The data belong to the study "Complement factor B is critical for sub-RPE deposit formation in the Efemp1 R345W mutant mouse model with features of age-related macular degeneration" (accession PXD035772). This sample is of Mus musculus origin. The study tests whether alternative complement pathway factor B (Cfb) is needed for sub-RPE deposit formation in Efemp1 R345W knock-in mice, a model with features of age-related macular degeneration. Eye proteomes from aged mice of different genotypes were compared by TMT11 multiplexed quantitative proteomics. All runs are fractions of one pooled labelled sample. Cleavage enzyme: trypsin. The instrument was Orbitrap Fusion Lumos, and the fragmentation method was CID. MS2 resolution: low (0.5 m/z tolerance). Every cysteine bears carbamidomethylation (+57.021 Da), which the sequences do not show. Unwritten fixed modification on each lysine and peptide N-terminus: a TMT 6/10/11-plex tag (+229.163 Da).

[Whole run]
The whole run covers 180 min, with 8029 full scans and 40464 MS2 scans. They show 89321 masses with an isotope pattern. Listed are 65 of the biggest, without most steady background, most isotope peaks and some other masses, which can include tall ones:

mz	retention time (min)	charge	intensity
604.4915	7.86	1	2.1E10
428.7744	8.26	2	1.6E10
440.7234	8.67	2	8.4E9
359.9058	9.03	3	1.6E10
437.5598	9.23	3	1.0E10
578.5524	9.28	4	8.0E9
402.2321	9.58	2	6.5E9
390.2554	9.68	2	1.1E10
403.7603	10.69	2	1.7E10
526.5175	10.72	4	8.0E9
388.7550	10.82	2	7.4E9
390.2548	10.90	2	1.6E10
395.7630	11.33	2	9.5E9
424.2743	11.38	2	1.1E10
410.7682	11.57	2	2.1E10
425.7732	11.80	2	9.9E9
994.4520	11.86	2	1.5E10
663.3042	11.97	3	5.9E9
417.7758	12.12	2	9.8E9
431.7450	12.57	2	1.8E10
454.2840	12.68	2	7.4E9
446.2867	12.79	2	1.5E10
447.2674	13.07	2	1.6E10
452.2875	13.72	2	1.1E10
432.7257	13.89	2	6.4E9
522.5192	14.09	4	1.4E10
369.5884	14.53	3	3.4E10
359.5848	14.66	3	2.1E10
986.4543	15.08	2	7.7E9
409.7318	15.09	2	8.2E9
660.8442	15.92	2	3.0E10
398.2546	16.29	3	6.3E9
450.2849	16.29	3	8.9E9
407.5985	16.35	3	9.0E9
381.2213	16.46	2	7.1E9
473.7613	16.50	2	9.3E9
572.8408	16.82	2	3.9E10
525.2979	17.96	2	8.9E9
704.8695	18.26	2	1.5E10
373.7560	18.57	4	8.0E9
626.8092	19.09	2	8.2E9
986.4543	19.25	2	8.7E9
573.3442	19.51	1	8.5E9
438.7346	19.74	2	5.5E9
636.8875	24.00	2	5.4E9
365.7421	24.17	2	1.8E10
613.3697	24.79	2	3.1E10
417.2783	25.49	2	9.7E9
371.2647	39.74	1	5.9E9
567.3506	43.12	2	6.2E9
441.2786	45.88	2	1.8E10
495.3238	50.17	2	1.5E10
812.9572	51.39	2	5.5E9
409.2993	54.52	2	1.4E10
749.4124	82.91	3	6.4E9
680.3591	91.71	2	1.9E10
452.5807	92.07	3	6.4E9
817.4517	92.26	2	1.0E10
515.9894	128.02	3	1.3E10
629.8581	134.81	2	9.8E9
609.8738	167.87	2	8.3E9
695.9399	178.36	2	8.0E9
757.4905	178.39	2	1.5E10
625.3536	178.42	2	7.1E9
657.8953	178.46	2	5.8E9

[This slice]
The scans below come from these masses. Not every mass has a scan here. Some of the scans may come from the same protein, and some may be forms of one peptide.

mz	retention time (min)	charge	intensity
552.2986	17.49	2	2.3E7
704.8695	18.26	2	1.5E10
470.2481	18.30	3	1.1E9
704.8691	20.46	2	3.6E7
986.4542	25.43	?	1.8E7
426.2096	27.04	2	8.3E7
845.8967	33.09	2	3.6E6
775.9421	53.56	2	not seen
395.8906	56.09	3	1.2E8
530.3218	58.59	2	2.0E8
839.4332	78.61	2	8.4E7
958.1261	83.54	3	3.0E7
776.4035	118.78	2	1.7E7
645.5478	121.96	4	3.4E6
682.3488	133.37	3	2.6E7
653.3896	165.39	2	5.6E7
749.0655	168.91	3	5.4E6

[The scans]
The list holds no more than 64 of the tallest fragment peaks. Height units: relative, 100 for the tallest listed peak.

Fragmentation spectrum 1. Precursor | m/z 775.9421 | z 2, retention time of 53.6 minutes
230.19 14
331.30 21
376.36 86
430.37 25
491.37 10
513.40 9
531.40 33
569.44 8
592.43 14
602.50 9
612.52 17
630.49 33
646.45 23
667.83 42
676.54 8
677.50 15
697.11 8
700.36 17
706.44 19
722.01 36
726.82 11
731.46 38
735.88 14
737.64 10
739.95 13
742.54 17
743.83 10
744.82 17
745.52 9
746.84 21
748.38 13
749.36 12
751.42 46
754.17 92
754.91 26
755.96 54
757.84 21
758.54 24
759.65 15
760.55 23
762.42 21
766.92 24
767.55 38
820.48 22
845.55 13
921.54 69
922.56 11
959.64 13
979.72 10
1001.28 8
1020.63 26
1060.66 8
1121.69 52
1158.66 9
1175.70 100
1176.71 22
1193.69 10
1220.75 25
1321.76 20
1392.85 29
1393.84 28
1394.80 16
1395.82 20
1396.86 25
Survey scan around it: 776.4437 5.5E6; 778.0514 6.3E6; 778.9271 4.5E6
Putative peptide: TVTVTNNTDK
ID confidence: 0.99
From: S-arrestin (Sag, P20443)
Identified fragments: y1 at 376.36, y2 at 491.37, y3 at 592.43, y4 at 706.44, y5 at 820.48, y6 at 921.54, y7 at 1020.63, y8 at 1121.69, y9 at 1220.75, b1 at 331.30, b2 at 430.37, b3 at 531.40, b4 at 630.49, b5 at 731.46, b6 at 845.55, b7 at 959.64, b8 at 1060.66, b9 at 1175.70, b3-H2O at 513.40, b4-H2O at 612.52, b9-NH3 at 1158.66, a4 at 602.50, prec-H2O^2 at 766.92, y6 M+1 at 922.56, b9 M+1 at 1176.71

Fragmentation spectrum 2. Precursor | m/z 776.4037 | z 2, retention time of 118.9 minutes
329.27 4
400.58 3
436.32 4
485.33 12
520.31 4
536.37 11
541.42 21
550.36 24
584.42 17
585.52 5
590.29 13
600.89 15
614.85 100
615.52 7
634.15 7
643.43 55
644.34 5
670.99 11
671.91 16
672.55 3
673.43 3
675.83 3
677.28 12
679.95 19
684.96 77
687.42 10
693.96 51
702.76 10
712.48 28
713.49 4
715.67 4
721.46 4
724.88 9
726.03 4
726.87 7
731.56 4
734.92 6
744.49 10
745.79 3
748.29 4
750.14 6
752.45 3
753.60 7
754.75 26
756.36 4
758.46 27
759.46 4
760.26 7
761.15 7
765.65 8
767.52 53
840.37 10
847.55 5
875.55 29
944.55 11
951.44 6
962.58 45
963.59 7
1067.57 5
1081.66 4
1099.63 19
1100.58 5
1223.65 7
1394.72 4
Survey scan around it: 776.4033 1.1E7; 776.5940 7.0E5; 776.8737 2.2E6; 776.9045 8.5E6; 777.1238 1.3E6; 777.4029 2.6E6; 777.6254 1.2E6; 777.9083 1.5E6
Putative peptide: VGVVQYSHEGTF
ID confidence: 0.99
From: Collagen alpha-2(VI) chain (Col6a2, Q02788)
Identified fragments: y5 at 590.29, y6 at 677.28, y7 at 840.37, y9 at 1067.57, y11 at 1223.65, b1 at 329.27, b3 at 485.33, b4 at 584.42, b5 at 712.48, b6 at 875.55, b7 at 962.58, b8 at 1099.63, b8^2 at 550.36, b9^2 at 614.85, b10^2 at 643.43, b11^2 at 693.96, y8-NH3 at 951.44, b7-H2O at 944.55, b8-H2O at 1081.66, b11-H2O^2 at 684.96, a6 at 847.55, prec-H2O^2 at 767.52, b4 M+1 at 585.52, b5 M+1 at 713.49, b7 M+1 at 963.59, b8 M+1 at 1100.58

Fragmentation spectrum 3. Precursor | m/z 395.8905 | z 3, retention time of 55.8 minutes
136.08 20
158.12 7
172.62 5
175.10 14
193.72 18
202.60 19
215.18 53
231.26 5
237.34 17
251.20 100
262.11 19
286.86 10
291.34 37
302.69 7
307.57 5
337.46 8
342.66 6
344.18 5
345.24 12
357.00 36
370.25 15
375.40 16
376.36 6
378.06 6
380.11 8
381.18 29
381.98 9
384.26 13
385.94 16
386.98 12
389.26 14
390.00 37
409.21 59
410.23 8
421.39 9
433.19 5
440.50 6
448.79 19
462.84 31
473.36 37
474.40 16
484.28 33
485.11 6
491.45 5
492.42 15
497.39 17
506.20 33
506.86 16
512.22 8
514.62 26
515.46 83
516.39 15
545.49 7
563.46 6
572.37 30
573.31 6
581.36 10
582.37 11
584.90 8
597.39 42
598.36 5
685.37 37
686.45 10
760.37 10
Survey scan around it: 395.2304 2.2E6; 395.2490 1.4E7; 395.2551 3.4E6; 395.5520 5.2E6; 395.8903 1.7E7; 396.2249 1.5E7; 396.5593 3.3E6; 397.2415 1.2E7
Putative peptide: RDLYFSR
ID confidence: 0.99
From: S-arrestin (Sag, P20443)
Identified fragments: y1 at 175.10, y2 at 262.11, y3 at 409.21, y4 at 572.37, y4^2 at 286.86, y5 at 685.37, b1^2 at 193.72, b2^2 at 251.20, b4^2 at 389.26, b5^2 at 462.84, b6^2 at 506.20, y1-NH3 at 158.12, b2-NH3 at 484.28, b3-NH3 at 597.39, b6-H2O^2 at 497.39, a2 at 473.36, prec-H2O^3 at 390.00, immonium Y at 136.08, y3 M+1 at 410.23, b2-NH3 M+1 at 485.11, y4 M+1 at 573.31, b3-NH3 M+1 at 598.36, y5 M+1 at 686.45

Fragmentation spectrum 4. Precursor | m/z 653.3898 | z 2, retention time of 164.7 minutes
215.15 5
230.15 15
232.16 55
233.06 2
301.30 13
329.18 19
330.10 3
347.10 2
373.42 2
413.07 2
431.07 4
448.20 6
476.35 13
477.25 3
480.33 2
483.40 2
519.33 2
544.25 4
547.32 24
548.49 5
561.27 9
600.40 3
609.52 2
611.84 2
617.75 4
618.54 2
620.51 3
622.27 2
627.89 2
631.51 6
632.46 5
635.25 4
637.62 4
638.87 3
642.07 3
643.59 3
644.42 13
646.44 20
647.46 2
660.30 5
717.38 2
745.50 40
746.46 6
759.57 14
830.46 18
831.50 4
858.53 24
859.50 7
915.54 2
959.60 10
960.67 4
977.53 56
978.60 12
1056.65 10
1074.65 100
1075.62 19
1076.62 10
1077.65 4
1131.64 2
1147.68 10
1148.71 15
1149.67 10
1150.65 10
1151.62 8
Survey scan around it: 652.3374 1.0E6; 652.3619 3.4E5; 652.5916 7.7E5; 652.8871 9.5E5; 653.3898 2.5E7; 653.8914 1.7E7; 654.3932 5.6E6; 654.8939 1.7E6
Putative peptide: VFAVVITDGR
ID confidence: 0.99
From: Collagen alpha-2(VI) chain (Col6a2, Q02788)
Identified fragments: y2 at 232.16, y3 at 347.10, y4 at 448.20, y5 at 561.27, y6 at 660.30, y7 at 759.57, y8 at 830.46, y9 at 977.53, b2 at 476.35, b3 at 547.32, b4 at 646.44, b5 at 745.50, b6 at 858.53, b7 at 959.60, b8 at 1074.65, b9 at 1131.64, y2-NH3 at 215.15, y5-NH3 at 544.25, b8-H2O at 1056.65, a1 at 301.30, a3 at 519.33, b1 or y3-H2O at 329.18, prec-H2O^2 at 644.42, b2 M+1 at 477.25, b3 M+1 at 548.49, b4 M+1 at 647.46, b5 M+1 at 746.46, y8 M+1 at 831.50, b6 M+1 at 859.50, b7 M+1 at 960.67, y9 M+1 at 978.60, b8 M+1 at 1075.62

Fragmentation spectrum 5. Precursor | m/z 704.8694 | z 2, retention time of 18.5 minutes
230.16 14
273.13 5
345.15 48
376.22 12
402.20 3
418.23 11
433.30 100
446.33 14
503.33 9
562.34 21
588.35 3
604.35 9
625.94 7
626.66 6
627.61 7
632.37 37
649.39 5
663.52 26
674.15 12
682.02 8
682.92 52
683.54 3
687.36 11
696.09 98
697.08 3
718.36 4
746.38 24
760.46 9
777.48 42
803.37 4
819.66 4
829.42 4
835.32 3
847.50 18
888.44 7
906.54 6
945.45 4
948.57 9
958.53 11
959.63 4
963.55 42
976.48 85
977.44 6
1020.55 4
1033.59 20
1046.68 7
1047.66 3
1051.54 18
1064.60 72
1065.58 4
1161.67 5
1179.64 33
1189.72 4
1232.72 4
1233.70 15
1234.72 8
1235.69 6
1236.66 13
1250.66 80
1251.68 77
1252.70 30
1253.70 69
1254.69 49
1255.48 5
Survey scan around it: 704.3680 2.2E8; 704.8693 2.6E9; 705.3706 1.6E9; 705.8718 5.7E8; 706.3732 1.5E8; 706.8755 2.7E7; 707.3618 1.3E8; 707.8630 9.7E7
Putative peptide: DTGENTEGK
ID confidence: 0.99
From: S-arrestin (Sag, P20443)
Identified fragments: y1 at 376.22, y2 at 433.30, y3 at 562.34, y4 at 663.52, y5 at 777.48, y6 at 906.54, y7 at 963.55, y8 at 1064.60, b1 at 345.15, b2 at 446.33, b3 at 503.33, b4 at 632.37, b5 at 746.38, b6 at 847.50, b7 at 976.48, b8 at 1033.59, y5-NH3 at 760.46, y6-H2O at 888.44, y7-H2O at 945.45, y8-H2O at 1046.68, b6-H2O at 829.42, b7-H2O at 958.53, a2 at 418.23, a4 at 604.35, a5 at 718.36, prec-H2O^2 at 696.09, b7-H2O M+1 at 959.63, b7 M+1 at 977.44, y8 M+1 at 1065.58

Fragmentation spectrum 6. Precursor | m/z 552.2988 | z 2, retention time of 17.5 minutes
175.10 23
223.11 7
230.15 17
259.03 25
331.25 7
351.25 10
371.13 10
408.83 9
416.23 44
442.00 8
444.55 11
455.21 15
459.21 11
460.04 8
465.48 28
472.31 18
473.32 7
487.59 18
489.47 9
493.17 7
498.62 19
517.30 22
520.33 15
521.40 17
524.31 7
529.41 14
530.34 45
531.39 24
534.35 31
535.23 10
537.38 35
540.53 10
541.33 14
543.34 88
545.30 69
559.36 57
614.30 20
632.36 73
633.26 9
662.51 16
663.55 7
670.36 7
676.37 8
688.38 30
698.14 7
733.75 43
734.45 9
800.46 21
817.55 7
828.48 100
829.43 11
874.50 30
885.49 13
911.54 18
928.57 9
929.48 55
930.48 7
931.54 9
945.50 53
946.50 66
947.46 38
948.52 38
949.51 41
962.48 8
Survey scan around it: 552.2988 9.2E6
Putative peptide: GEESPVTR
ID confidence: 0.99
From: Protein unc-45 homolog A (Unc45a, Q99KD5)
Identified fragments: y1 at 175.10, y4 at 472.31, y5 at 559.36, y6 at 688.38, y7 at 817.55, b2 at 416.23, b3 at 545.30, b4 at 632.36, b6 at 828.48, b7 at 929.48, y5-H2O at 541.33, y6-H2O at 670.36, b4-H2O at 614.30, b7-H2O at 911.54, a3 at 517.30, a6 or y7-NH3 at 800.46, prec-H2O^2 at 543.34, y4 M+1 at 473.32, b4 M+1 at 633.26, b6 M+1 at 829.43, b7 M+1 at 930.48

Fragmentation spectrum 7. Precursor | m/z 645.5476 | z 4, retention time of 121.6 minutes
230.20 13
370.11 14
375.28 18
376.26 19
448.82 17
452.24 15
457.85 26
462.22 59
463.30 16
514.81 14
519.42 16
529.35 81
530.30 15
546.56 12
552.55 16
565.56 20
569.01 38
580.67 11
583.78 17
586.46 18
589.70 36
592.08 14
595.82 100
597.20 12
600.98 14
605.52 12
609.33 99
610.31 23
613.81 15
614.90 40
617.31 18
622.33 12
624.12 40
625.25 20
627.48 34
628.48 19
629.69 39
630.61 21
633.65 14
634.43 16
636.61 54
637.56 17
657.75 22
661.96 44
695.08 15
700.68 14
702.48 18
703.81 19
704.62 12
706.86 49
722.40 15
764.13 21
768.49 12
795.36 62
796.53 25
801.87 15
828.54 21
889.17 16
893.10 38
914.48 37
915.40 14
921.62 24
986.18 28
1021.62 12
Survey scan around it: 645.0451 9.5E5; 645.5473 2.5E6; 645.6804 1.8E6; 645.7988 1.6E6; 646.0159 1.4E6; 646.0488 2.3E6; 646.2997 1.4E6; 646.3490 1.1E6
Putative peptide: AFVHW(+3.99)YVGEGM(+15.99)EEGEFSEAR
ID confidence: 0.75
Runners-up: another sequence or form (0.25)
From: Tubulin alpha-1A chain (Tuba1a, P68369) (or a close relative), if the peptide is right
Identified fragments: y3 at 375.28, y4 at 462.22, y5 at 609.33, y7 at 795.36, y10^2 at 600.98, y11^2 at 629.69, y13^2 at 722.40, b7^2 at 569.01, b9^2 at 661.96, b11^2 at 764.13, b12^2 at 828.54, b13^2 at 893.10, b14^2 at 921.62, b15^2 at 986.18, b3-H2O at 529.35, b6^2 or a3 at 519.42, y4 M+1 at 463.30, b3-H2O M+1 at 530.30, y5 M+1 at 610.31, y7 M+1 at 796.53

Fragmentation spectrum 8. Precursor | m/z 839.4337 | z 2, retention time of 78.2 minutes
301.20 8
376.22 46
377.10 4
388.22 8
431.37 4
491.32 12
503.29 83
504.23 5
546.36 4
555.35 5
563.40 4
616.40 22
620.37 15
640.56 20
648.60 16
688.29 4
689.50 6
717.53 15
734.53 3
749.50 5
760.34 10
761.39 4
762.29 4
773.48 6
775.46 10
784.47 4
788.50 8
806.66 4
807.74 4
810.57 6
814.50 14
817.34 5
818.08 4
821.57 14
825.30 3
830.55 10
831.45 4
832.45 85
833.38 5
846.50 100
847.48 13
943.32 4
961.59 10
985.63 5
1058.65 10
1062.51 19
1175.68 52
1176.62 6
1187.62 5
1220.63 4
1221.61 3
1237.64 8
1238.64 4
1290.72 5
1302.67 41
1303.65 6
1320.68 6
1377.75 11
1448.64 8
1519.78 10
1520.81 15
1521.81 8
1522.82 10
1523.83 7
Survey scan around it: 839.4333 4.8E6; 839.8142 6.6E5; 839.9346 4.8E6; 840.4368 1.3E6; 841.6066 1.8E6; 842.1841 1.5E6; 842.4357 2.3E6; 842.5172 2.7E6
Putative peptide: ASDITDPEEDK
ID confidence: 0.99
From: S-arrestin (Sag, P20443)
Identified fragments: y1 at 376.22, y2 at 491.32, y3 at 620.37, y4 at 749.50, y5 at 846.50, y6 at 961.59, y7 at 1062.51, y8 at 1175.68, y9 at 1290.72, y10 at 1377.75, b1 at 301.20, b2 at 388.22, b3 at 503.29, b4 at 616.40, b5 at 717.53, b6 at 832.45, b8 at 1058.65, b9 at 1187.62, b10 at 1302.67, b6-H2O at 814.50, prec-H2O^2 at 830.55, y1 M+1 at 377.10, b3 M+1 at 504.23, b6 M+1 at 833.38, y5 M+1 at 847.48, y8 M+1 at 1176.62, b10 M+1 at 1303.65

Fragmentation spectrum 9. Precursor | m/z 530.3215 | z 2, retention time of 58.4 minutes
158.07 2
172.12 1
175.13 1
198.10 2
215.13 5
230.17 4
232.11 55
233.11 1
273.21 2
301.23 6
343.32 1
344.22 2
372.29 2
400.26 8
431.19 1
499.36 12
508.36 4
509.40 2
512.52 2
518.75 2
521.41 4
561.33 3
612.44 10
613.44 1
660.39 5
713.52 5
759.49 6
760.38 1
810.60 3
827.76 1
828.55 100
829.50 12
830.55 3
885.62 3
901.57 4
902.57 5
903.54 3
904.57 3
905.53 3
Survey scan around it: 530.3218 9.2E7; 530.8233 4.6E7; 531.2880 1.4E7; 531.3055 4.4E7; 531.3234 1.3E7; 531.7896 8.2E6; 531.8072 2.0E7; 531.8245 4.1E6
Against scan 4, the neutral mass is about 246.14 Da lighter. Shared peaks include that scan's y2, y5, y6 and y7. Moved by the same mass: scan 4's b3 to 301.23 (b1 here), b4 to 400.26 (b2 here), b5 to 499.36 (b3 here), b6 to 612.44 (b4 here), b7 to 713.52 (b5 here).
Putative peptide: AVVITDGR
ID confidence: 0.99
From: Collagen alpha-2(VI) chain (Col6a2, Q02788)
Identified fragments: y1 at 175.13, y2 at 232.11, y5 at 561.33, y6 at 660.39, y7 at 759.49, b1 at 301.23, b2 at 400.26, b3 at 499.36, b4 at 612.44, b5 at 713.52, b6 at 828.55, b7 at 885.62, y2-NH3 at 215.13, b6-H2O at 810.60, a1 at 273.21, a2 at 372.29, prec-H2O^2 at 521.41, b4 M+1 at 613.44, y7 M+1 at 760.38, b6 M+1 at 829.50

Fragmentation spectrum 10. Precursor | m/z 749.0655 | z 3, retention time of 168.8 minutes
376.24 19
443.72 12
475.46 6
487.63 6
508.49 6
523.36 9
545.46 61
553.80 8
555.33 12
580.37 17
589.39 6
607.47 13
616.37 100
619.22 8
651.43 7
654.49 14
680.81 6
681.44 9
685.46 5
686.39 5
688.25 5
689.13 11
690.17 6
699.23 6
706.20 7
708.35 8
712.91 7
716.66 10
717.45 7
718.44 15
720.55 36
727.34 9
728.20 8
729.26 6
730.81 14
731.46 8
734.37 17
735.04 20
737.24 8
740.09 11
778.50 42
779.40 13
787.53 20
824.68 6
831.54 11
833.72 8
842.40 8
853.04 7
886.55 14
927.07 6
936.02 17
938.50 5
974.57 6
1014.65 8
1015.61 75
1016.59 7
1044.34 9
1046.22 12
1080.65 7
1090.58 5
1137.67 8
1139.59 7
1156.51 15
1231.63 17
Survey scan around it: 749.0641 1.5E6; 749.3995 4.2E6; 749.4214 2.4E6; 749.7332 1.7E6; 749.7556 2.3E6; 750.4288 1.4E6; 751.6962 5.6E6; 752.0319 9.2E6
Putative peptide: RTIQFVDW(+31.99)CPTGFK
ID confidence: 0.90
From: Tubulin alpha-1A chain (Tuba1a, P68369) (or a close relative)
Identified fragments: y1 at 376.24, y2 at 523.36, y3 at 580.37, y4 at 681.44, y5 at 778.50, y6 at 938.50, y7 at 1156.51, b6 at 974.57, b7^2 at 545.46, b8^2 at 654.49, b9^2 at 734.37, y5 M+1 at 779.40

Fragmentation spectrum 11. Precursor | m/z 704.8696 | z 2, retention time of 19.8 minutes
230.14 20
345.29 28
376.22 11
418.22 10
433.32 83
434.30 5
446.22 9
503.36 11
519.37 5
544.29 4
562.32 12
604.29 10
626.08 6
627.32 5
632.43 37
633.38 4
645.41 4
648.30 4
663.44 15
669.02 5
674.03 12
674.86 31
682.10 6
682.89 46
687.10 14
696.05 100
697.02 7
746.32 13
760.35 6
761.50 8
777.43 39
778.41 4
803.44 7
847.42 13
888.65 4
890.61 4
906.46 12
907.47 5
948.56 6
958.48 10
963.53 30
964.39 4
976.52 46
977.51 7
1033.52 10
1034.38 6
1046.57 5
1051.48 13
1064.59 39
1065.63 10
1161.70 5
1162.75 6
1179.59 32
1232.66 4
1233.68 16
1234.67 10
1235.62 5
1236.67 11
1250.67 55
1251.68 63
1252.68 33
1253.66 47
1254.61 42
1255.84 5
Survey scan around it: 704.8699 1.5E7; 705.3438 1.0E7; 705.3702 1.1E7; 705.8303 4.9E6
The same precursor as scan 5. The peaks in common include that scan's y1, y2, y3, y4, y5, y6, y7 and y8.
Putative peptide: DTGENTEGK
ID confidence: 0.99
From: S-arrestin (Sag, P20443)
Identified fragments: y1 at 376.22, y2 at 433.32, y3 at 562.32, y4 at 663.44, y5 at 777.43, y6 at 906.46, y7 at 963.53, y8 at 1064.59, b1 at 345.29, b2 at 446.22, b3 at 503.36, b4 at 632.43, b5 at 746.32, b6 at 847.42, b7 at 976.52, b8 at 1033.52, y3-H2O at 544.29, y4-H2O at 645.41, y5-NH3 at 760.35, y8-H2O at 1046.57, b7-H2O at 958.48, a2 at 418.22, a7 at 948.56, prec-H2O^2 at 696.05, y2 M+1 at 434.30, b4 M+1 at 633.38, y5 M+1 at 778.41, y6 M+1 at 907.47, y7 M+1 at 964.39, b7 M+1 at 977.51, b8 M+1 at 1034.38, y8 M+1 at 1065.63

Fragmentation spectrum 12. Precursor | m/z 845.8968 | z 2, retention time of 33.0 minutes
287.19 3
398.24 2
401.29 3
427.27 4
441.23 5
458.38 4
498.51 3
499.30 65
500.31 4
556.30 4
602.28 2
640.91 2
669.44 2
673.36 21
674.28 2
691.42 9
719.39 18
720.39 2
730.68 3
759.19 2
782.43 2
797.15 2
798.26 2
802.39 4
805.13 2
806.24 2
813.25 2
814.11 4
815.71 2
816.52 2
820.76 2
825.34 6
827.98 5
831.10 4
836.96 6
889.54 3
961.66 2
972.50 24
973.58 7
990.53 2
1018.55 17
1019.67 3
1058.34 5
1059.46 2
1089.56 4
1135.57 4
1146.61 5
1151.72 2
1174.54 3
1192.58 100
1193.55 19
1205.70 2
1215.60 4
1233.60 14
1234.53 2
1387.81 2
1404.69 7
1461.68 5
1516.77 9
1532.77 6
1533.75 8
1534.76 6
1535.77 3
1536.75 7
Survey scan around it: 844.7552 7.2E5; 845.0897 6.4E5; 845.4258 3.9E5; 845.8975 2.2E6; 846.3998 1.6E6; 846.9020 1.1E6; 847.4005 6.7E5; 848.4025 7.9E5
Putative peptide: GPDGYP(+15.99)GEAGSPGER
ID confidence: 0.65
Runners-up: another sequence or form (0.35)
From: Collagen alpha-2(VI) chain (Col6a2, Q02788), if the peptide is right
Identified fragments: y4 at 458.38, y6 at 602.28, y7 at 673.36, y8 at 802.39, y10 at 972.50, y11 at 1135.57, y12 at 1192.58, y14 at 1404.69, b3 at 499.30, b4 at 556.30, b5 at 719.39, b7 at 889.54, b8 at 1018.55, b9 at 1089.56, b10 at 1146.61, b11 at 1233.60, b14 at 1516.77, y4-NH3 at 441.23, y12-H2O at 1174.54, b11-H2O at 1215.60, a5 at 691.42, a8 at 990.53, prec-H2O^2 at 836.96, b3 M+1 at 500.31, y7 M+1 at 674.28, b5 M+1 at 720.39, y10 M+1 at 973.58, b8 M+1 at 1019.67, y12 M+1 at 1193.55, b11 M+1 at 1234.53

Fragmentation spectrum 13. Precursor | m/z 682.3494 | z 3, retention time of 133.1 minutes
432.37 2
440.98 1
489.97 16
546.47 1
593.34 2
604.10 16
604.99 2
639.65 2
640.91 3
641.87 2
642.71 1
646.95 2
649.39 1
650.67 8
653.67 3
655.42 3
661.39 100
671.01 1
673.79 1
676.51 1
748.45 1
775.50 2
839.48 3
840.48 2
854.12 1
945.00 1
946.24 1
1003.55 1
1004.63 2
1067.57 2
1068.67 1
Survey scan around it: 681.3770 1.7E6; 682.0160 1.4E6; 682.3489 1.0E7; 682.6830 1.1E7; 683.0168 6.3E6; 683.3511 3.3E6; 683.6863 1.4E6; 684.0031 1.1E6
Putative peptide: RYGQEDIDVM(+15.99)GLTFR
ID confidence: 0.99
From: S-arrestin (Sag, P20443)
Identified fragments: y7 at 839.48, y9 at 1067.57, b6^2 at 489.97, b8^2 at 604.10, b9^2 at 653.67, y7 M+1 at 840.48, y9 M+1 at 1068.67

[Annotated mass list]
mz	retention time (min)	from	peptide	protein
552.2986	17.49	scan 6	GEESPVTR	Unc45a
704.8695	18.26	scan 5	DTGENTEGK	Sag
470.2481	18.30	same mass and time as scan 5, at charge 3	DTGENTEGK	Sag
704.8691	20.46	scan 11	DTGENTEGK	Sag
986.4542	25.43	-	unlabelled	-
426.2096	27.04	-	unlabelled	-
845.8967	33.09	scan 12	GPDGYP(+15.99)GEAGSPGER (uncertain)	Col6a2, if the peptide is right
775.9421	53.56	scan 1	TVTVTNNTDK	Sag
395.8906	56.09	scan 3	RDLYFSR	Sag
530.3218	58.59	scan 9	AVVITDGR	Col6a2
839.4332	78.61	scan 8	ASDITDPEEDK	Sag
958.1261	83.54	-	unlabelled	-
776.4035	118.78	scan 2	VGVVQYSHEGTF	Col6a2
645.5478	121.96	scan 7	AFVHW(+3.99)YVGEGM(+15.99)EEGEFSEAR (uncertain)	Tuba1a (or a close relative), if the peptide is right
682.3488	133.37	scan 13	RYGQEDIDVM(+15.99)GLTFR	Sag
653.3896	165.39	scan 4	VFAVVITDGR	Col6a2
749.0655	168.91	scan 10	RTIQFVDW(+31.99)CPTGFK	Tuba1a (or a close relative)

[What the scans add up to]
- Scans 1, 3, 5, 8, 11 and 13: 5 peptides of S-arrestin (Sag, P20443). These scans cover residues 67-88, 154-164, 224-233 and 386-394 of its 403 residues.
- Scans 2, 4 and 9: 3 peptides of Collagen alpha-2(VI) chain (Col6a2, Q02788). These scans cover residues 675-686 and 740-749 of its 1034 residues. Scan 12 may belong here too.